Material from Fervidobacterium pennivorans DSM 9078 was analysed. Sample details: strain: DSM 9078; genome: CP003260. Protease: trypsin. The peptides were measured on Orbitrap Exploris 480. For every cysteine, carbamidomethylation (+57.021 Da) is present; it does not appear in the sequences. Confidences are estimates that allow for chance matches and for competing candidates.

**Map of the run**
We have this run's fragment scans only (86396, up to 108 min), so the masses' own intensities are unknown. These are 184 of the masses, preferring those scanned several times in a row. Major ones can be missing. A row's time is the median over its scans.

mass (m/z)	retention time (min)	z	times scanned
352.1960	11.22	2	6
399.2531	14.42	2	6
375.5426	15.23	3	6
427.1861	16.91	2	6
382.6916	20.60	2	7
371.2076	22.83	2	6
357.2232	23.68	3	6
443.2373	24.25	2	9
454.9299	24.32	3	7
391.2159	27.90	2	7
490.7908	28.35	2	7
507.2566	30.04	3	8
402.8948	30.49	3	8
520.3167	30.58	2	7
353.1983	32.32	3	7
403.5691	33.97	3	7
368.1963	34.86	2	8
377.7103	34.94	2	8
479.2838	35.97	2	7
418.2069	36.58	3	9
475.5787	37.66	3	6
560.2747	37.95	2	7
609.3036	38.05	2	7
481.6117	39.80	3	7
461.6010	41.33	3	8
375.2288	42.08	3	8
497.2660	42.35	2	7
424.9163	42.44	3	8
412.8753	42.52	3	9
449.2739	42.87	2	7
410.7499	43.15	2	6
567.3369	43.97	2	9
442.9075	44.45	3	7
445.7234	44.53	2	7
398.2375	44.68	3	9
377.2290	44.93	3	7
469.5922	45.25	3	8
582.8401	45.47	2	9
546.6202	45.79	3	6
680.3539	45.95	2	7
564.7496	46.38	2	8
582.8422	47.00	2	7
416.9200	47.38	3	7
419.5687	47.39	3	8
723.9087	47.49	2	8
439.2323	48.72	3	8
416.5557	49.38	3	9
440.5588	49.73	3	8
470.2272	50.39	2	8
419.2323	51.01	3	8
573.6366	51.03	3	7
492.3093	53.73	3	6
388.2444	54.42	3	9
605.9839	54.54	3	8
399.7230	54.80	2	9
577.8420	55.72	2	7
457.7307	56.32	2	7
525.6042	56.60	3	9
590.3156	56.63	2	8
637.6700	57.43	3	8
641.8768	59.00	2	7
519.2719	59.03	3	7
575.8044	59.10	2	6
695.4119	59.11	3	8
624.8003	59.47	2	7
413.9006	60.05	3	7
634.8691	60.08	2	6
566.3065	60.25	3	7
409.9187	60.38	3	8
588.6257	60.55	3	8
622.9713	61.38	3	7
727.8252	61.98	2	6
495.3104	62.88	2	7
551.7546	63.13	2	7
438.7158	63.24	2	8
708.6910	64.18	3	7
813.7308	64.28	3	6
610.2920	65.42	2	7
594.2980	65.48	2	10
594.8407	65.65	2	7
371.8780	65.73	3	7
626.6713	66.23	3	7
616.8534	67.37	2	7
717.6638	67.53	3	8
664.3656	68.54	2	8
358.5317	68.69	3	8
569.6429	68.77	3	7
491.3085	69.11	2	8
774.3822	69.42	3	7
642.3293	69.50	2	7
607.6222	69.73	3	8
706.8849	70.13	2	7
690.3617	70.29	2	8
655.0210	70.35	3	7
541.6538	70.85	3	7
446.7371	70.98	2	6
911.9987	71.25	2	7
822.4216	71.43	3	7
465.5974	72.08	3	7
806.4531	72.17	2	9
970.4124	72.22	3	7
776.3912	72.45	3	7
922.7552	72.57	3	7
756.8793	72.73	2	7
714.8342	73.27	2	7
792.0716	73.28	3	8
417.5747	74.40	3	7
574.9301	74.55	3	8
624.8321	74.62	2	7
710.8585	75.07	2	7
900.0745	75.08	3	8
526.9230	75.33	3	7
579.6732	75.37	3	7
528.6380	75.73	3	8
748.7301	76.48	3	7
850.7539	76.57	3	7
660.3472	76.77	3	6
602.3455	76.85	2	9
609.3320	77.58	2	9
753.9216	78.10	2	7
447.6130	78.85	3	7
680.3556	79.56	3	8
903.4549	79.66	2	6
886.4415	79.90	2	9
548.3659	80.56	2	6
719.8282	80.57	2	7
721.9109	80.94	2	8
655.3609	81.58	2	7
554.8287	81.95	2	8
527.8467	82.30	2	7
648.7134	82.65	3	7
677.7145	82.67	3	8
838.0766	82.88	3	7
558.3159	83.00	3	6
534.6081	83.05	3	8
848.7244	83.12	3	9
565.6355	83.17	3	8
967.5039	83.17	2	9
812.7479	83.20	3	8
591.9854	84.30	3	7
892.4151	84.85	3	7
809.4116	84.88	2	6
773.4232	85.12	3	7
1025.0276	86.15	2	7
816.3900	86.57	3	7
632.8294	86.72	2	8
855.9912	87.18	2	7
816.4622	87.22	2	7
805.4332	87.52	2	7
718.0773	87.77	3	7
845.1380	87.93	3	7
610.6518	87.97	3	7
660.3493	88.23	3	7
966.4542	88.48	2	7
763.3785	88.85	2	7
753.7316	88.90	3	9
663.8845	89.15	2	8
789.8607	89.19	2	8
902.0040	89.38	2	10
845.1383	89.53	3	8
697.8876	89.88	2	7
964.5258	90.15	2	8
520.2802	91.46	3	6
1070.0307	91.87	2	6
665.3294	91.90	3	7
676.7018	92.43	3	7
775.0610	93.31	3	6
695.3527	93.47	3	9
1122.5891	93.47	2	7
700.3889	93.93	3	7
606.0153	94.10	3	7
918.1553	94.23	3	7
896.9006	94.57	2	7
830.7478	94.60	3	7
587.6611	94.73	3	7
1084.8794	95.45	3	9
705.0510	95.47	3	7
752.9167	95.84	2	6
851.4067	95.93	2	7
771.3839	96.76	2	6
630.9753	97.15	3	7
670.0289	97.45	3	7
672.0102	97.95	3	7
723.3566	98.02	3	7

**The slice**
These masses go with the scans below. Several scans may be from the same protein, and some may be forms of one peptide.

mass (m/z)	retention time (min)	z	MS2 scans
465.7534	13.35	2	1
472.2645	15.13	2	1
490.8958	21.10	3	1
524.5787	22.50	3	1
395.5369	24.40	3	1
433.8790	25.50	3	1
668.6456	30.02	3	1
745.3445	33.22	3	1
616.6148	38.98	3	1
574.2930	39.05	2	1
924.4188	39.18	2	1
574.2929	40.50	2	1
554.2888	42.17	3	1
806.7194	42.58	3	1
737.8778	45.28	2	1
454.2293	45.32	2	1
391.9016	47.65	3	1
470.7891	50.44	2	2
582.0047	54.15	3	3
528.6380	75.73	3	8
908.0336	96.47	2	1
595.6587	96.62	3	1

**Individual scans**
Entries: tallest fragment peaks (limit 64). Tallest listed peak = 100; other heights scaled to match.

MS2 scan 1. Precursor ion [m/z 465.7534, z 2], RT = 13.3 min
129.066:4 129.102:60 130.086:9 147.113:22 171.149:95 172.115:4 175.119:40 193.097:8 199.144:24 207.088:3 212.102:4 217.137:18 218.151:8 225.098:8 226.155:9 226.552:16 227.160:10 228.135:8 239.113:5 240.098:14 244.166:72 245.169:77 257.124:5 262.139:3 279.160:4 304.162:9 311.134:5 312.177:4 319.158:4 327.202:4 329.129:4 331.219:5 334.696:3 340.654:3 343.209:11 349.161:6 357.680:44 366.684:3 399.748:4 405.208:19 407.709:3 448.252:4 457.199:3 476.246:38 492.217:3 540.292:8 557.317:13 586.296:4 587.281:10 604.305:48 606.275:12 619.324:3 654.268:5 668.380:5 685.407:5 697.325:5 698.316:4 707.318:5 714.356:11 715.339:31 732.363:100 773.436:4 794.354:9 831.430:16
Peptide candidates:
1. VVQQATER	0.99
From: CRISPR-associated protein, Csx2 family (Ferpe_1541, H9UDL5)
Peak assignments: 732.363 y6, 171.149 a2, 604.305 y5, 357.680 y6-H2O^2+, 175.119 y1, 476.246 y4, 715.339 y6-NH3, 199.144 b2, 405.208 y3, 831.430 y7, 714.356 y6-H2O, 587.281 y5-NH3, 304.162 y2, 228.135 int. VQ, 257.124 int. QQ, 327.202 b3, 586.296 y5-H2O, 407.709 y7-NH3^2+, 366.684 y6^2+

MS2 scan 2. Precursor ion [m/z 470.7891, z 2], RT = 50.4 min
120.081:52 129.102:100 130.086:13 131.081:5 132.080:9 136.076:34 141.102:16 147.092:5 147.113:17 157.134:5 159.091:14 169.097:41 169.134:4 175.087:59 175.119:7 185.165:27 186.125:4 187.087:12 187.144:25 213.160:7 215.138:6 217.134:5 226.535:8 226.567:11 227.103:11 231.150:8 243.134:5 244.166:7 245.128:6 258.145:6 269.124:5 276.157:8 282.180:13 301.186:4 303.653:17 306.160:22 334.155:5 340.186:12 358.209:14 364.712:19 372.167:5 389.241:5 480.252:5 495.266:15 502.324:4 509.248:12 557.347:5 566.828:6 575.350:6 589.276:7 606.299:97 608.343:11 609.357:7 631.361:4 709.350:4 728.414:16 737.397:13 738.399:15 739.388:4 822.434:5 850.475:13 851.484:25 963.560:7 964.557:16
Peptide candidates:
1. LVPEIIEK	0.90
From: CRISPR-associated protein, Csx2 family (Ferpe_1541, H9UDL5)
Peak assignments: 129.102 y1-H2O, 185.165 a2, 364.712 y6^2+, 147.113 y1, 728.414 y6, 130.086 y1-NH3, 276.157 y2, 213.160 b2, 258.145 y2-H2O, 389.241 y3, 502.324 y4, 631.361 y5
Looks chimeric with: KFPAILEIHGGPK (3+, m/z 469.61): 244.166 y2, 301.186 y3, 358.209 y4, 495.266 y5, 557.347 b5, 737.397 y7, 850.475 y8, 963.560 y9

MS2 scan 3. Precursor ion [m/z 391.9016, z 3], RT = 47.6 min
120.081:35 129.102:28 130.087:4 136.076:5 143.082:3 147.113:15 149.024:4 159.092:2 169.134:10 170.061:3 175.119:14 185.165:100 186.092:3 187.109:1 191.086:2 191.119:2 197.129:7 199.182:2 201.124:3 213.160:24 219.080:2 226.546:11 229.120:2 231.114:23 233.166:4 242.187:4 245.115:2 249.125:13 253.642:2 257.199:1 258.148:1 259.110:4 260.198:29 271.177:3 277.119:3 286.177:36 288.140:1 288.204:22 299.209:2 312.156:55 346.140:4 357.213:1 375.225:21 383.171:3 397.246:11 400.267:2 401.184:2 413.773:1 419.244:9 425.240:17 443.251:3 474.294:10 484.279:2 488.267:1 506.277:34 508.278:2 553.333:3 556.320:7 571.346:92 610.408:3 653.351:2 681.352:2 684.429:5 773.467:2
Peptide candidates:
1. VVSKDGLVDIK as its M+1 isotope	0.45
2. AFEVILKKPE	0.10
The fragments do not clearly separate these candidates.
From: Methyl-accepting chemotaxis protein (Ferpe_0367, H9UAG4), if the peptide is right
Peak assignments for the first candidate: 286.177 b3, 260.198 y2, 129.102 y1-H2O, 375.225 y3, 147.113 y1, 397.246 b4-NH3, 474.294 y4, 242.187 y2-H2O, 130.087 y1-NH3, 357.213 y3-H2O

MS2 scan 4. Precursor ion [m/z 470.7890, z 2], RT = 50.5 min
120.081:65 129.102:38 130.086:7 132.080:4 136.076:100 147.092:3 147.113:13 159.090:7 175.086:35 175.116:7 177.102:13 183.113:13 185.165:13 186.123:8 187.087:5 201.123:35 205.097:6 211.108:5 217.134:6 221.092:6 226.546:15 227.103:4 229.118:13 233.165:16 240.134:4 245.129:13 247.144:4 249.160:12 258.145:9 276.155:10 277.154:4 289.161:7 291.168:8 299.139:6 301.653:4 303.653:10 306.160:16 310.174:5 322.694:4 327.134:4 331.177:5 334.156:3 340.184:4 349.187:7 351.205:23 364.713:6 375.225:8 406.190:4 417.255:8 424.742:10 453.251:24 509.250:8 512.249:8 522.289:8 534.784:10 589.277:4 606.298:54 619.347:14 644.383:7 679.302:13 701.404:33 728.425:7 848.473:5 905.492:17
The same precursor as scan 2 and at about the same time. The peaks in common include scan 2's y1, y2, y6 and y6^2+.
Peptide candidates:
1. LVPEIIEK	0.90
From: CRISPR-associated protein, Csx2 family (Ferpe_1541, H9UDL5)
Peak assignments: 129.102 y1-H2O, 185.165 a2, 147.113 y1, 276.155 y2, 258.145 y2-H2O, 728.425 y6, 130.086 y1-NH3, 364.713 y6^2+
Looks chimeric with: EVLYGFGGGIKGGR (3+, m/z 470.59): 229.118 b2, 289.161 y3, 417.255 y4, 644.383 y7, 701.404 y8, 848.473 y9, 905.492 y10

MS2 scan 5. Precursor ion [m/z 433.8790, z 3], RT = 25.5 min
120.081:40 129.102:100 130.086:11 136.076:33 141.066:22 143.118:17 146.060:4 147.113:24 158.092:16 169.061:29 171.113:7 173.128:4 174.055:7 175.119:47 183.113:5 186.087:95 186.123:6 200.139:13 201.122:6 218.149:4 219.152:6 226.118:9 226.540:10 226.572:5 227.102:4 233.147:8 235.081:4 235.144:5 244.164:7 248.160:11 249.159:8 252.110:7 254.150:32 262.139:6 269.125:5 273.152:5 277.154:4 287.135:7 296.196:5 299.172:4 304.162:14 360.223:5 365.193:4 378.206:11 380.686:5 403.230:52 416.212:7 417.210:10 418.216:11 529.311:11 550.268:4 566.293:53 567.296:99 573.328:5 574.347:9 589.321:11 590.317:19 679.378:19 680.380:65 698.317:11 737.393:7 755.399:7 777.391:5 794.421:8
Peptide candidates: no reliable match

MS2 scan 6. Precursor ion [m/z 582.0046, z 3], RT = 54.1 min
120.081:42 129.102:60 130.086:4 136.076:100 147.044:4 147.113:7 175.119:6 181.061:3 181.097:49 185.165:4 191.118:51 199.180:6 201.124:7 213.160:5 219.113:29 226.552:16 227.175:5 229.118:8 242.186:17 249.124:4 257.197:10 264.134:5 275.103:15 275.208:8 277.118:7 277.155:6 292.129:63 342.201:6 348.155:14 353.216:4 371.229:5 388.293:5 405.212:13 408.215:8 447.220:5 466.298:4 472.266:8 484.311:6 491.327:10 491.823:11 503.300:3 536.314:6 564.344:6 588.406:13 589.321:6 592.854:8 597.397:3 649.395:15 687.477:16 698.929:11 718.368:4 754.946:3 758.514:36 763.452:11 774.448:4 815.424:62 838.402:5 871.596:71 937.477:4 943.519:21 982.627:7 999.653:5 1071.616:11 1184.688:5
Peptide candidates:
1. AFEVILKKPEALTER	0.99
From: 2-oxoacid:ferredoxin oxidoreductase, beta subunit (Ferpe_0350, H9UAE8)
Peak assignments: 815.424 y7, 191.118 a2, 120.081 imm F, 219.113 b2, 943.519 y8, 649.395 y11^2+, 348.155 b3, 405.212 y3, 763.452 y13^2+, 1071.616 y9, 698.929 y12^2+, 592.854 y10^2+, 408.215 y7^2+, 472.266 y8^2+, 536.314 y9^2+, 342.201 int. EVI, 589.321 y5, 175.119 y1, 1184.688 y10, 447.220 b4, 718.368 y6, 754.946 y13-NH3^2+

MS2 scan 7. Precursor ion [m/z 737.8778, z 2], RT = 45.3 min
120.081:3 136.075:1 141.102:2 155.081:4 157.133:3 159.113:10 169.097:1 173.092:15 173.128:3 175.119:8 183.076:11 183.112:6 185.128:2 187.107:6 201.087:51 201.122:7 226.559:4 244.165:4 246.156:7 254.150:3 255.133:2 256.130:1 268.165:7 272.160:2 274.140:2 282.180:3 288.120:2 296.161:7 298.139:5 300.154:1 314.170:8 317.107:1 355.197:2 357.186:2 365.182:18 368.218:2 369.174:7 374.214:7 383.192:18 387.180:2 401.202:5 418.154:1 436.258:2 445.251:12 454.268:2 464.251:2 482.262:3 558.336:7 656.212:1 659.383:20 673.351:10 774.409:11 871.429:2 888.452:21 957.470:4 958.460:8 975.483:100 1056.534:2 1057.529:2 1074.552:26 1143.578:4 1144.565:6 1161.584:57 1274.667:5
Peptide candidates:
1. EAISVSNDTLAQAR	0.99
From: CRISPR-associated protein, Csx2 family (Ferpe_1541, H9UDL5)
Peak assignments: 975.483 y9, 1161.584 y11, 201.087 b2, 1074.552 y10, 888.452 y8, 659.383 y6, 383.192 b4-H2O, 173.092 a2, 445.251 y4, 774.409 y7, 183.076 b2-H2O, 673.351 y13^2+, 159.113 int. SV-CO, 175.119 y1, 958.460 y9-NH3, 314.170 b3, 246.156 y2, 374.214 y3, 558.336 y5, 201.122 int. IS, 296.161 b3-H2O, 187.107 int. SV, 183.112 int. IS-H2O, 1144.565 y11-NH3, 401.202 b4, 1274.667 y12, 1143.578 y11-H2O, 957.470 y9-H2O, 482.262 b5-H2O, 173.128 int. IS-CO, 157.133 int. AI-CO, 254.150 int. AIS-H2O, 871.429 y8-NH3, 1057.529 y10-NH3, 274.140 int. SVS, 272.160 int. AIS, 1056.534 y10-H2O, 185.128 int. AI, 357.186 y3-NH3, 418.154 int. SNDT, 256.130 int. SVS-H2O, 169.097 int. SV-H2O, 317.107 int. SND

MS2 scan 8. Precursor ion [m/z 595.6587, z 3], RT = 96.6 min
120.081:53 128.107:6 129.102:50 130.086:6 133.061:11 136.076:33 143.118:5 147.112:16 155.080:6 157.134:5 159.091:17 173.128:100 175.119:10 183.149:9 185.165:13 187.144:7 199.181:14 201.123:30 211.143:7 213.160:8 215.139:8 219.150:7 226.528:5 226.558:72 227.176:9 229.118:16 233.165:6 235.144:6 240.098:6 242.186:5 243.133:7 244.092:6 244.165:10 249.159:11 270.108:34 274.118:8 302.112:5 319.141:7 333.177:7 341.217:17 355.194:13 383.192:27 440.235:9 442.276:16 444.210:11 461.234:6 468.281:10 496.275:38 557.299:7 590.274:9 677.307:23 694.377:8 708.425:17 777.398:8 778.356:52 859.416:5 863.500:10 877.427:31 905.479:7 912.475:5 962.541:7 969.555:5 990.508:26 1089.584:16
Peptide candidates:
1. SIPGDLLVIVTSEQGEK	0.98
From: CRISPR-associated protein, Csx2 family (Ferpe_1541, H9UDL5)
Peak assignments: 173.128 a2, 778.356 y7, 129.102 y1-H2O, 496.275 int. PGDLL, 270.108 int. PGD, 877.427 y8, 201.123 b2, 383.192 int. IPGD, 990.508 y9, 677.307 y6, 147.112 y1, 1089.584 y10, 355.194 b4, 444.210 y4-NH3, 590.274 y5, 333.177 y3, 130.086 y1-NH3, 461.234 y4, 859.416 y8-H2O

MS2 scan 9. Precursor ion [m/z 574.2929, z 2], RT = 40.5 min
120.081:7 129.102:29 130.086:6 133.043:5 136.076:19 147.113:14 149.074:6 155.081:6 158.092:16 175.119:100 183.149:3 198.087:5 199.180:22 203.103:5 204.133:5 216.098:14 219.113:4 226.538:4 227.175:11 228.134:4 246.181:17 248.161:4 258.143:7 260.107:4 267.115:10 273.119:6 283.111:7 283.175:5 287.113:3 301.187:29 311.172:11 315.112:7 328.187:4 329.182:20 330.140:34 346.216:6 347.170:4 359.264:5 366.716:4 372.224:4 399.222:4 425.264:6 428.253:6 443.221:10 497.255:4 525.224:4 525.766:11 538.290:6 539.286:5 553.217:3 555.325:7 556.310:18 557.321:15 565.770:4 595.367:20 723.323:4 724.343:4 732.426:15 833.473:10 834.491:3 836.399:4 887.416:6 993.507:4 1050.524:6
Peptide candidates:
1. PGCTHGIIHR	0.99
From: 2-oxoacid:ferredoxin oxidoreductase, beta subunit (Ferpe_0350, H9UAE8)
Peak assignments: 175.119 y1, 595.367 y5, 158.092 y1-NH3, 732.426 y6, 525.766 y9^2+, 833.473 y7, 315.112 b3, 155.081 b2, 425.264 y3, 1050.524 y9, 133.043 imm C(cam), 366.716 y6^2+, 497.255 y8^2+, 993.507 y8, 525.224 a5, 723.323 b7, 553.217 b5

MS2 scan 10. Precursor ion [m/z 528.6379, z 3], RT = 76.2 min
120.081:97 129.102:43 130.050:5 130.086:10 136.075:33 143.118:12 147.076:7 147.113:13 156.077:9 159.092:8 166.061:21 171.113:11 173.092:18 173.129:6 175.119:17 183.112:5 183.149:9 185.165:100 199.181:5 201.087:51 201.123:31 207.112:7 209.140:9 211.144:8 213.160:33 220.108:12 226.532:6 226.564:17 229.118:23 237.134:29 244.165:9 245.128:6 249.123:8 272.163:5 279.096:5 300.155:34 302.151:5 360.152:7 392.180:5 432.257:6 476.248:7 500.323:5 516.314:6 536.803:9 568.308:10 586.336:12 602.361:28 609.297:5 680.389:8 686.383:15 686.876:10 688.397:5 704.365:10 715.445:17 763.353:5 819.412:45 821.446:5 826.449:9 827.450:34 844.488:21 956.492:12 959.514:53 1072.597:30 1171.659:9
Peptide candidates:
1. LVAEVIDELGIREK	0.99
From: 2-oxoacid:ferredoxin oxidoreductase, beta subunit (Ferpe_0350, H9UAE8)
Peak assignments: 185.165 a2, 959.514 y8, 129.102 y1-H2O, 300.155 int. VAE, 213.160 b2, 1072.597 y9, 602.361 y5, 844.488 y7, 715.445 y6, 686.383 y12^2+, 147.113 y1, 586.336 y10^2+, 130.086 y1-NH3, 536.803 y9^2+, 1171.659 y10, 432.257 y3

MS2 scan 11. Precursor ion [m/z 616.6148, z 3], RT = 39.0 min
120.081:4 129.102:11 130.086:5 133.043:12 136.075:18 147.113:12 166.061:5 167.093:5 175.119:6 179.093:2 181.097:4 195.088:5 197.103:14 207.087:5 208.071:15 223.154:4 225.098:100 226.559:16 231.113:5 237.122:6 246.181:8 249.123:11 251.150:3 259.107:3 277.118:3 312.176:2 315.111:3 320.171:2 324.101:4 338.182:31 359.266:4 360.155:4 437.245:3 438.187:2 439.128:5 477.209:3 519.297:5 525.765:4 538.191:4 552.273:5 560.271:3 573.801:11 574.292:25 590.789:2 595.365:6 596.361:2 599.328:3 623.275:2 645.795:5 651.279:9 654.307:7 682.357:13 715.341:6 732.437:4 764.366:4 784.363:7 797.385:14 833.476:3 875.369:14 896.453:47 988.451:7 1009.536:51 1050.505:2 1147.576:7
Compared with scan 9, the neutral mass is about 700.25 Da heavier. The peaks in common include that scan's y1, y5, y7 and y9^2+.
Peptide candidates:
1. EFTYCPGCTHGIIHR	0.99
From: 2-oxoacid:ferredoxin oxidoreductase, beta subunit (Ferpe_0350, H9UAE8)
Peak assignments: 574.292 y10^2+, 136.075 imm Y, 133.043 imm C(cam), 249.123 a2, 654.307 y11^2+, 1147.576 y10, 595.365 y5, 175.119 y1, 645.795 y11-NH3^2+, 120.081 imm F, 360.155 b3-H2O, 525.765 y9^2+, 833.476 y7, 277.118 b2, 259.107 b2-H2O, 312.176 y2

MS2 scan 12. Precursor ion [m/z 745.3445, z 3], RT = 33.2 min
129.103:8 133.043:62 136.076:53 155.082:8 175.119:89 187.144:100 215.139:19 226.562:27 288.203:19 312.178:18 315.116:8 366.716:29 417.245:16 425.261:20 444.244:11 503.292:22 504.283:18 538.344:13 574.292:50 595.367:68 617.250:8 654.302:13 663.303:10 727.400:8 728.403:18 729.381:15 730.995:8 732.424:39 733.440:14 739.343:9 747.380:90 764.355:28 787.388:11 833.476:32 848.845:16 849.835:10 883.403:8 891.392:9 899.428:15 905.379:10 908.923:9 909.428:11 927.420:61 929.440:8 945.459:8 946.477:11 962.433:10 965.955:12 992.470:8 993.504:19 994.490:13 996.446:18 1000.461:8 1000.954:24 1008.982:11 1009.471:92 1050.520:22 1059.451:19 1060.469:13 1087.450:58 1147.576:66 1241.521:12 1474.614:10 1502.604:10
Against scan 11, this peptide measures about 386.19 Da heavier. The peaks in common include scan 11's y1, y2, y5, y7, y10, y10^2+ and y11^2+. Shifted by that mass: scan 11's b2 to 663.303 (b5 here).
Peptide candidates:
1. TEREFTYCPGCTHGIIHR	0.99
From: 2-oxoacid:ferredoxin oxidoreductase, beta subunit (Ferpe_0350, H9UAE8)
Peak assignments: 175.119 y1, 595.367 y5, 1147.576 y10, 133.043 imm C(cam), 927.420 b7, 1087.450 b8, 136.076 imm Y, 574.292 y10^2+, 732.424 y6, 833.476 y7, 366.716 y6^2+, 764.355 b6, 1050.520 y9, 425.261 y3, 993.504 y8, 1059.451 a8, 312.178 y2, 848.845 b14^2+, 417.245 y7^2+, 899.428 a7, 654.302 y11^2+, 538.344 y4, 1241.521 b10, 1502.604 b12, 905.379 b15^2+, 663.303 b5, 1474.614 a12, 739.343 parent-H2O^3+, 155.082 int. PG

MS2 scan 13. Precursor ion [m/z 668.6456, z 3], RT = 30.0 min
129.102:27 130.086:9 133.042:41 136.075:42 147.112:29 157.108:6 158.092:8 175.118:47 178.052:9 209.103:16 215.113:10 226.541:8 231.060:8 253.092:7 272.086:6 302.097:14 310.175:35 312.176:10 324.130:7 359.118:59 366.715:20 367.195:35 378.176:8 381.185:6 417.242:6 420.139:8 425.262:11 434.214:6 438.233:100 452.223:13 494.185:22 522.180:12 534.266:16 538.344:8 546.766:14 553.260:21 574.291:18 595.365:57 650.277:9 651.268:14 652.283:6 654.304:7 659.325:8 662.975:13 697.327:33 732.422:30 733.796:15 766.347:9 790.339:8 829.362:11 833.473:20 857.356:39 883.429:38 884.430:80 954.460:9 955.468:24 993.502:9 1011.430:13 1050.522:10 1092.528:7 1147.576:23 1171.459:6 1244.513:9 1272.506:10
Relative to scan 11, the neutral mass is about 156.09 Da heavier. Shared peaks include scan 11's y1, y2, y5, y7, y10, y10^2+ and y11^2+.
Peptide candidates:
1. REFTYCPGCTHGIIHR	0.99
From: 2-oxoacid:ferredoxin oxidoreductase, beta subunit (Ferpe_0350, H9UAE8)
Peak assignments: 595.365 y5, 175.118 y1, 136.075 imm Y, 133.042 imm C(cam), 857.356 b6, 697.327 b5, 732.422 y6, 1147.576 y10, 833.473 y7, 366.715 y6^2+, 574.291 y10^2+, 534.266 b4, 733.796 b12^2+, 662.975 parent-NH3^3+, 1011.430 b8, 425.262 y3, 829.362 a6, 1050.522 y9, 1272.506 b10, 312.176 y2, 993.502 y8, 1244.513 a10, 790.339 b13^2+, 158.092 y1-NH3, 538.344 y4, 654.304 y11^2+, 1171.459 b9, 157.108 y1-H2O, 417.242 y7^2+

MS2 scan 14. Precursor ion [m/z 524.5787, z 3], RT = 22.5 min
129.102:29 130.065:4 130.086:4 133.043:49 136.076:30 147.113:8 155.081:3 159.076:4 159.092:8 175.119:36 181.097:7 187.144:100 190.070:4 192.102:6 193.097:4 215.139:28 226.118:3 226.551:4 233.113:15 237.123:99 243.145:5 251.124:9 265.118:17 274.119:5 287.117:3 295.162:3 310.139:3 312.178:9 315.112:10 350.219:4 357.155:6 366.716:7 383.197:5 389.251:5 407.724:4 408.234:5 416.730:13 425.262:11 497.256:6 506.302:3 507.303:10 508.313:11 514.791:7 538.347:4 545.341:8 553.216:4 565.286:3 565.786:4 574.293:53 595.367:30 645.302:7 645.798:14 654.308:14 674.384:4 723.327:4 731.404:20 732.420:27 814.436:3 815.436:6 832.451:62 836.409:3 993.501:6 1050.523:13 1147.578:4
Against scan 11, this peptide measures about 276.11 Da lighter. The peaks in common include scan 11's y1, y2, y5, y10, y10^2+ and y11^2+.
Peptide candidates:
1. TYCPGCTHGIIHR	0.99
From: 2-oxoacid:ferredoxin oxidoreductase, beta subunit (Ferpe_0350, H9UAE8)
Peak assignments: 237.123 a2, 574.293 y10^2+, 133.043 imm C(cam), 175.119 y1, 595.367 y5, 136.076 imm Y, 732.420 y6, 265.118 b2, 645.798 y11-NH3^2+, 654.308 y11^2+, 1050.523 y9, 425.262 y3, 315.112 int. CPG, 312.178 y2, 366.716 y6^2+, 645.302 y11-H2O^2+, 497.256 y8^2+, 993.501 y8, 408.234 y3-NH3, 383.197 y10^3+, 538.347 y4, 565.786 y10-H2O^2+ isotope, 553.216 int. PGCTH, 1147.578 y10, 565.286 y10-H2O^2+, 155.081 int. PG

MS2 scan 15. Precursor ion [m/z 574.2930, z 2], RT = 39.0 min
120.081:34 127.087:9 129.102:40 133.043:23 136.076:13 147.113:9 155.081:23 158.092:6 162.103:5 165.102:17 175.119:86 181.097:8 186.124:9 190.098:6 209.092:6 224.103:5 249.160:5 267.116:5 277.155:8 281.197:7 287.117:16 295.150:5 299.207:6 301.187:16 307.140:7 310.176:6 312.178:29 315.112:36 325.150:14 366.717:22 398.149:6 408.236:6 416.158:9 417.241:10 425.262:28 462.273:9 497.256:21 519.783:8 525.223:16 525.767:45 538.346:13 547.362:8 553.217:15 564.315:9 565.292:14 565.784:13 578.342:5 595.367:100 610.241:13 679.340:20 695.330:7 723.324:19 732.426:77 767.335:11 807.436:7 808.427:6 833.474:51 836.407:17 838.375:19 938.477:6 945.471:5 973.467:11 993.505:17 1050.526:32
The same precursor as scan 9. Recurring here: scan 9's y5, y6, y6^2+, y7, y8, y8^2+, y9 and y9^2+.
Peptide candidates:
1. PGCTHGIIHR	0.99
From: 2-oxoacid:ferredoxin oxidoreductase, beta subunit (Ferpe_0350, H9UAE8)
Peak assignments: 595.367 y5, 175.119 y1, 732.426 y6, 833.474 y7, 525.767 y9^2+, 315.112 b3, 1050.526 y9, 312.178 y2, 425.262 y3, 155.081 b2, 133.043 imm C(cam), 366.717 y6^2+, 497.256 y8^2+, 723.324 b7, 993.505 y8, 836.407 b8, 525.223 a5, 287.117 a3, 553.217 b5, 565.292 parent-H2O^2+, 610.241 b6, 538.346 y4, 565.784 parent-NH3^2+, 973.467 b9, 417.241 y7^2+, 127.087 a2, 416.158 b4, 695.330 a7, 398.149 b4-H2O, 408.236 y3-NH3, 158.092 y1-NH3, 578.342 y5-NH3, 945.471 a9, 295.150 y2-NH3

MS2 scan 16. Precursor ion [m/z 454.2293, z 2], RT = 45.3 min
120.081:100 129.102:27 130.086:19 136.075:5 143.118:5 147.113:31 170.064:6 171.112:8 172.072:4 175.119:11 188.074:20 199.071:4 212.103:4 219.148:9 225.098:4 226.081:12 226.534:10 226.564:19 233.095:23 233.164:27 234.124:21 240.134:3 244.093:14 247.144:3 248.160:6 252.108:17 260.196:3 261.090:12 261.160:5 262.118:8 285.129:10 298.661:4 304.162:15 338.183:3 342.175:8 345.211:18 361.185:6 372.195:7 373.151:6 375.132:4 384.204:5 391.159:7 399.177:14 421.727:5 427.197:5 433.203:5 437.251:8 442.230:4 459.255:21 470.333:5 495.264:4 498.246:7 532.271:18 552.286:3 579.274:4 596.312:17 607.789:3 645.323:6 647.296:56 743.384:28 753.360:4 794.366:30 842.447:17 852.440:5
Peptide candidates:
1. LFDVEER	0.99
From: CRISPR-associated protein, Csx2 family (Ferpe_1541, H9UDL5)
Peak assignments: 120.081 imm F, 647.296 y5, 794.366 y6, 233.164 a2, 532.271 y4, 304.162 y2, 175.119 y1, 433.203 y3, 261.160 b2
Looks chimeric with: MENFVFHNPTK (3+, m/z 455.22): 147.113 y1, 248.160 y2, 261.090 b2, 345.211 y3, 375.132 b3, 459.255 y4, 596.312 y5, 743.384 y6, 842.447 y7

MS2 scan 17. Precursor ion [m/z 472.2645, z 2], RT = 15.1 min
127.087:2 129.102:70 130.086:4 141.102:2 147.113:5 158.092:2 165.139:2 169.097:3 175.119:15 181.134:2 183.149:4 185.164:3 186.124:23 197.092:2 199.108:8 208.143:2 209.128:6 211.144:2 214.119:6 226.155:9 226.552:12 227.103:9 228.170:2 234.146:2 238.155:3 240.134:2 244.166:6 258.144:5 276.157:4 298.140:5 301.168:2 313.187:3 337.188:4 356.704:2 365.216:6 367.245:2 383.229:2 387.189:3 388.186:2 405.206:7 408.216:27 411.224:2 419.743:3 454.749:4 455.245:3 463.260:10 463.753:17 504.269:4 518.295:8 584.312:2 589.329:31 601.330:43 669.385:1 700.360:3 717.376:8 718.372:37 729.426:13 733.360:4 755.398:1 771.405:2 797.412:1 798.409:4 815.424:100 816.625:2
Compared with scan 6, the neutral mass is about 800.48 Da lighter. The peaks in common include that scan's y1, y3, y5, y6, y7 and y7^2+.
Peptide candidates:
1. KPEALTER	0.99
From: 2-oxoacid:ferredoxin oxidoreductase, beta subunit (Ferpe_0350, H9UAE8)
Peak assignments: 815.424 y7, 718.372 y6, 589.329 y5, 408.216 y7^2+, 463.753 parent-NH3^2+, 175.119 y1, 463.260 parent-H2O^2+, 226.155 b2, 227.103 int. PE, 518.295 y4, 199.108 int. PE-CO, 405.206 y3, 209.128 b2-NH3, 298.140 int. PEA, 337.188 b3-H2O, 700.360 y6-H2O, 208.143 b2-H2O, 388.186 y3-NH3, 158.092 y1-NH3, 411.224 int. PEAL, 797.412 y7-H2O

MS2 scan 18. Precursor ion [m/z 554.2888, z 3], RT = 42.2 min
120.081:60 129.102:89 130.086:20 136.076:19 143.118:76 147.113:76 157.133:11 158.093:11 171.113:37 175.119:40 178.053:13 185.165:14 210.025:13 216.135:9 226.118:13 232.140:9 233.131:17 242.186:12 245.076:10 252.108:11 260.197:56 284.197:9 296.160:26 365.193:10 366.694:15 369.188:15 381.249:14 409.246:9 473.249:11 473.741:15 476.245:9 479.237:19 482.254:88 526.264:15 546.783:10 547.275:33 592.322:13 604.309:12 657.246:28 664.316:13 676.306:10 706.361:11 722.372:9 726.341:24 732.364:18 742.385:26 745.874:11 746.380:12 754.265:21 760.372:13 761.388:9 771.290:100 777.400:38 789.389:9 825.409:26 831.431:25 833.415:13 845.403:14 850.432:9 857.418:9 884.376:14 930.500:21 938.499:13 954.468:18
Against scan 1, this peptide measures about 730.35 Da heavier. The peaks in common include scan 1's y1, y4, y5, y6 and y7.
Peptide candidates:
1. GLDETSKVVQQATER	0.99
From: CRISPR-associated protein, Csx2 family (Ferpe_1541, H9UDL5)
Peak assignments: 143.118 a2, 175.119 y1, 171.113 b2, 831.431 y7, 930.500 y8, 732.364 y6, 746.380 y13^2+ isotope, 604.309 y5, 745.874 y13^2+, 158.093 y1-NH3, 476.245 y4

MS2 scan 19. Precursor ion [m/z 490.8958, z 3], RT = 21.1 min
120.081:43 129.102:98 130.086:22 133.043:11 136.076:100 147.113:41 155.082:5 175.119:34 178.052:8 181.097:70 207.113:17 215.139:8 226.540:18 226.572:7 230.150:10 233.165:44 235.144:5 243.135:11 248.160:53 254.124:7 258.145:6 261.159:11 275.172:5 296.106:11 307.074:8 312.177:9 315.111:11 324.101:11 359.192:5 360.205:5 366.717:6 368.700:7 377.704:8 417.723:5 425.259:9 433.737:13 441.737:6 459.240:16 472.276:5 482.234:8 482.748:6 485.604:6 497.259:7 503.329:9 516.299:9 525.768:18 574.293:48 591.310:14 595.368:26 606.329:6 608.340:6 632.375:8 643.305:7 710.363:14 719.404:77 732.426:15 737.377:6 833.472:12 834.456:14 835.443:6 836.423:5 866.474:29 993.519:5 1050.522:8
Compared with scan 14, the neutral mass is about 101.05 Da lighter. Recurring here: that scan's y2, y3, y5, y6, y6^2+, y8^2+, y9 and y10^2+.
Peptide candidates:
1. YCPGCTHGIIHR	0.99
From: 2-oxoacid:ferredoxin oxidoreductase, beta subunit (Ferpe_0350, H9UAE8)
Peak assignments: 136.076 imm Y, 574.293 y10^2+, 175.119 y1, 595.368 y5, 525.768 y9^2+, 732.426 y6, 833.472 y7, 133.043 imm C(cam), 324.101 b2, 315.111 int. CPG, 296.106 a2, 425.259 y3, 312.177 y2, 1050.522 y9, 497.259 y8^2+, 366.717 y6^2+

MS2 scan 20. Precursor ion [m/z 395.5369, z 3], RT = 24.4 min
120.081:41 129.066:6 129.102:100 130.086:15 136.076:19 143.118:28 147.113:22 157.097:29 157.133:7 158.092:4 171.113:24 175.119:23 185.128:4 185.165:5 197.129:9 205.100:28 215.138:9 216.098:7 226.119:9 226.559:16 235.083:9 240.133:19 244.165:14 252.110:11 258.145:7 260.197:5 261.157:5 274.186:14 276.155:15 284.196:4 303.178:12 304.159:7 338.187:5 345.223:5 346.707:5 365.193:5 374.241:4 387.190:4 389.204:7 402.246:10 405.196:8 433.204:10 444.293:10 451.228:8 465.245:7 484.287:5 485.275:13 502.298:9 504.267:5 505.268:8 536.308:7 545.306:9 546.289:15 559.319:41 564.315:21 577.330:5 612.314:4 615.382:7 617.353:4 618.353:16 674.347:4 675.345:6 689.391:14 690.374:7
Peptide candidates:
1. NHIAHFGFNK	0.90
From: CRISPR-associated protein, Csx2 family (Ferpe_1541, H9UDL5)
Peak assignments: 129.102 y1-H2O, 120.081 imm F, 147.113 y1, 130.086 y1-NH3, 252.110 b2, 235.083 b2-NH3, 465.245 y4, 261.157 y2, 365.193 b3, 612.314 y5

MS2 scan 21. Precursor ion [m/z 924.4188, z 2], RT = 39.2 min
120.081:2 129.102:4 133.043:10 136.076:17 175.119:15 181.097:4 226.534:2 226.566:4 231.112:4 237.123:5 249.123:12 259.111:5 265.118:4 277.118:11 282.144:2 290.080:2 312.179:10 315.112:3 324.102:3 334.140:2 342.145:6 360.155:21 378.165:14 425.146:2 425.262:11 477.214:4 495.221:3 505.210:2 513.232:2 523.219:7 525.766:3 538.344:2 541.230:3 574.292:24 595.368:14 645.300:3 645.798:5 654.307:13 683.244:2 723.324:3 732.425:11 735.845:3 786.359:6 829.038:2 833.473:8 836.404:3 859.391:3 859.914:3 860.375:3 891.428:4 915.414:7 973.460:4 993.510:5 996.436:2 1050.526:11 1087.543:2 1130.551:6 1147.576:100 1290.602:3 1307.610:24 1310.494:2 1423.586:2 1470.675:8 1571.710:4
The same neutral mass as scan 11, at another charge and at about the same time. Recurring here: that scan's y1, y2, y5, y7, y9^2+, y10, y10^2+ and y11^2+.
Peptide candidates:
1. EFTYCPGCTHGIIHR	0.99
From: 2-oxoacid:ferredoxin oxidoreductase, beta subunit (Ferpe_0350, H9UAE8)
Peak assignments: 1147.576 y10, 1307.610 y11, 574.292 y10^2+, 360.155 b3-H2O, 136.076 imm Y, 175.119 y1, 378.165 b3, 595.368 y5, 654.307 y11^2+, 249.123 a2, 277.118 b2, 732.425 y6, 425.262 y3, 1050.526 y9, 312.179 y2, 133.043 imm C(cam), 833.473 y7, 1470.675 y12, 523.219 b4-H2O, 915.414 parent-H2O^2+, 1130.551 y10-NH3, 786.359 y13^2+, 237.123 int. TY-CO, 259.111 b2-H2O, 993.510 y8, 645.798 y11-NH3^2+, 265.118 int. TY, 1571.710 y13, 315.112 int. CPG, 324.102 int. YC, 735.845 y12^2+, 541.230 b4, 525.766 y9^2+, 645.300 y11-H2O^2+, 513.232 a4, 1310.494 b11, 425.146 int. TYC, 538.344 y4, 120.081 imm F, 1423.586 b12, 683.244 b5-H2O

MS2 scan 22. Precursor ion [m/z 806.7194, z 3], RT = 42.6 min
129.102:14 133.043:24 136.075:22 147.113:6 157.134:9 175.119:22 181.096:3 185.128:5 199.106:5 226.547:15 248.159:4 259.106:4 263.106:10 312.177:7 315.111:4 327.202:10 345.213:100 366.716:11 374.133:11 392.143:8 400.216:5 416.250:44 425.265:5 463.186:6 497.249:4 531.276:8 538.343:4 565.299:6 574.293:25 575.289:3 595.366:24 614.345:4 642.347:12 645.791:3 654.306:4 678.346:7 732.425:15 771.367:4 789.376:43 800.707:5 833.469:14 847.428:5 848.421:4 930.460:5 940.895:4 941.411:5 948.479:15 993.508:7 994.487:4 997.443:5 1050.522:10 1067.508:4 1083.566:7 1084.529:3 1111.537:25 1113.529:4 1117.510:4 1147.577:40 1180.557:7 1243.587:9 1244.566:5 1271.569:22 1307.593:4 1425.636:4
Against scan 12, this peptide measures about 184.12 Da heavier. Shared peaks include that scan's y6, y6^2+, y7, y8, y9, y10, y10^2+ and y11^2+. Moved by the same mass: scan 12's b5 to 847.428 (b7 here), b6 to 948.479 (b8 here), b7 to 1111.537 (b9 here), b8 to 1271.569 (b10 here), b10 to 1425.636 (b12 here).
Peptide candidates:
1. ALTEREFTYCPGCTHGIIHR	0.99
From: 2-oxoacid:ferredoxin oxidoreductase, beta subunit (Ferpe_0350, H9UAE8)
Peak assignments: 1147.577 y10, 574.293 y10^2+, 1111.537 b9, 595.366 y5, 133.043 imm C(cam), 1271.569 b10, 175.119 y1, 136.075 imm Y, 732.425 y6, 948.479 b8, 833.469 y7, 366.716 y6^2+, 1050.522 y9, 157.134 a2, 993.508 y8, 312.177 y2, 425.265 y3, 185.128 b2, 847.428 b7, 930.460 b8-H2O, 800.707 parent-H2O^3+, 997.443 b17^2+, 654.306 y11^2+, 940.895 b16^2+, 1117.510 y18^2+, 1425.636 b12, 497.249 y8^2+, 315.111 int. CPG, 1307.593 y11, 538.343 y4, 645.791 y11-NH3^2+

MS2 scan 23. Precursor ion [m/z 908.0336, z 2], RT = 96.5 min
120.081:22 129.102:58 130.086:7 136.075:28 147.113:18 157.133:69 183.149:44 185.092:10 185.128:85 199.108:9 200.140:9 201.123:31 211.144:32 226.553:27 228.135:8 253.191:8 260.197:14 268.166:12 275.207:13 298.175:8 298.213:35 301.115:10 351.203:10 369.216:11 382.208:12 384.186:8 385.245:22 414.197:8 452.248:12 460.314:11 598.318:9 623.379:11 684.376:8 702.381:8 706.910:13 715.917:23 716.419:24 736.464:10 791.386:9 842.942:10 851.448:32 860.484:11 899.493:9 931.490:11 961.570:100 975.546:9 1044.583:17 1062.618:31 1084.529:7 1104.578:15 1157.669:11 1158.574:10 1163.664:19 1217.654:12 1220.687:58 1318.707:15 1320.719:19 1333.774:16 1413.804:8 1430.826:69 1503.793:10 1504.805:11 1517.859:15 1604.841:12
Peptide candidates:
1. AILSPLGTTPGALYTVLK	0.99
From: CRISPR-associated protein, Csx2 family (Ferpe_1541, H9UDL5)
Peak assignments: 961.570 y9, 185.128 b2, 1430.826 y14, 157.133 a2, 129.102 y1-H2O, 1220.687 y12, 183.149 int. PL-CO, 298.213 b3, 211.144 int. PL, 1062.618 y10, 201.123 int. LS, 136.075 imm Y, 716.419 y14^2+ isotope, 715.917 y14^2+, 385.245 b4, 1163.664 y11, 147.113 y1, 1333.774 y13, 1517.859 y15, 260.197 y2, 706.910 y14-H2O^2+, 268.166 int. PLG, 460.314 y4, 369.216 int. PLGT, 623.379 y5, 736.464 y6, 185.092 int. SP, 199.108 int. TP, 298.175 int. LSP, 1413.804 y14-NH3, 130.086 y1-NH3

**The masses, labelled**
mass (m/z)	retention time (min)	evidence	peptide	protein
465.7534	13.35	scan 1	VVQQATER	CRISPR-associated protein, Csx2 family (H9UDL5)
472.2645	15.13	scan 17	KPEALTER	2-oxoacid:ferredoxin oxidoreductase, beta subunit (H9UAE8)
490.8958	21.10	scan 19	YCPGCTHGIIHR	2-oxoacid:ferredoxin oxidoreductase, beta subunit (H9UAE8)
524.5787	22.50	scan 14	TYCPGCTHGIIHR	2-oxoacid:ferredoxin oxidoreductase, beta subunit (H9UAE8)
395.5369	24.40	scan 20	NHIAHFGFNK	CRISPR-associated protein, Csx2 family (H9UDL5)
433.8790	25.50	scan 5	unknown	-
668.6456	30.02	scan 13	REFTYCPGCTHGIIHR	2-oxoacid:ferredoxin oxidoreductase, beta subunit (H9UAE8)
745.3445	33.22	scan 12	TEREFTYCPGCTHGIIHR	2-oxoacid:ferredoxin oxidoreductase, beta subunit (H9UAE8)
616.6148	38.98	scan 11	EFTYCPGCTHGIIHR	2-oxoacid:ferredoxin oxidoreductase, beta subunit (H9UAE8)
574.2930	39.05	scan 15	PGCTHGIIHR	2-oxoacid:ferredoxin oxidoreductase, beta subunit (H9UAE8)
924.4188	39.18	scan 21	EFTYCPGCTHGIIHR	2-oxoacid:ferredoxin oxidoreductase, beta subunit (H9UAE8)
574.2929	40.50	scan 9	PGCTHGIIHR	2-oxoacid:ferredoxin oxidoreductase, beta subunit (H9UAE8)
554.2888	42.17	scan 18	GLDETSKVVQQATER	CRISPR-associated protein, Csx2 family (H9UDL5)
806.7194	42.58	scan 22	ALTEREFTYCPGCTHGIIHR	2-oxoacid:ferredoxin oxidoreductase, beta subunit (H9UAE8)
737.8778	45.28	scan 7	EAISVSNDTLAQAR	CRISPR-associated protein, Csx2 family (H9UDL5)
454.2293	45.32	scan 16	LFDVEER	CRISPR-associated protein, Csx2 family (H9UDL5)
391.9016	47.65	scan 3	VVSKDGLVDIK as its M+1 isotope (only a guess)	Methyl-accepting chemotaxis protein (H9UAG4), if the peptide is right
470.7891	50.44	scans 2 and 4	LVPEIIEK	CRISPR-associated protein, Csx2 family (H9UDL5)
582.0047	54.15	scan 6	AFEVILKKPEALTER	2-oxoacid:ferredoxin oxidoreductase, beta subunit (H9UAE8)
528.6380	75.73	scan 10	LVAEVIDELGIREK	2-oxoacid:ferredoxin oxidoreductase, beta subunit (H9UAE8)
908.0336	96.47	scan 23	AILSPLGTTPGALYTVLK	CRISPR-associated protein, Csx2 family (H9UDL5)
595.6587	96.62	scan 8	SIPGDLLVIVTSEQGEK	CRISPR-associated protein, Csx2 family (H9UDL5)

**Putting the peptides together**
- Scans 1, 2, 4, 7, 8, 16, 18, 20 and 23: 8 peptides of CRISPR-associated protein, Csx2 family (Ferpe_1541, H9UDL5). These scans cover residues 327-357, 393-435 and 453-467 of its 531 residues.
- Scans 6, 9, 10, 11, 12, 13, 14, 15, 17, 19, 21 and 22: 10 peptides of 2-oxoacid:ferredoxin oxidoreductase, beta subunit (Ferpe_0350, H9UAE8). These scans cover residues 2-45 of its 251 residues.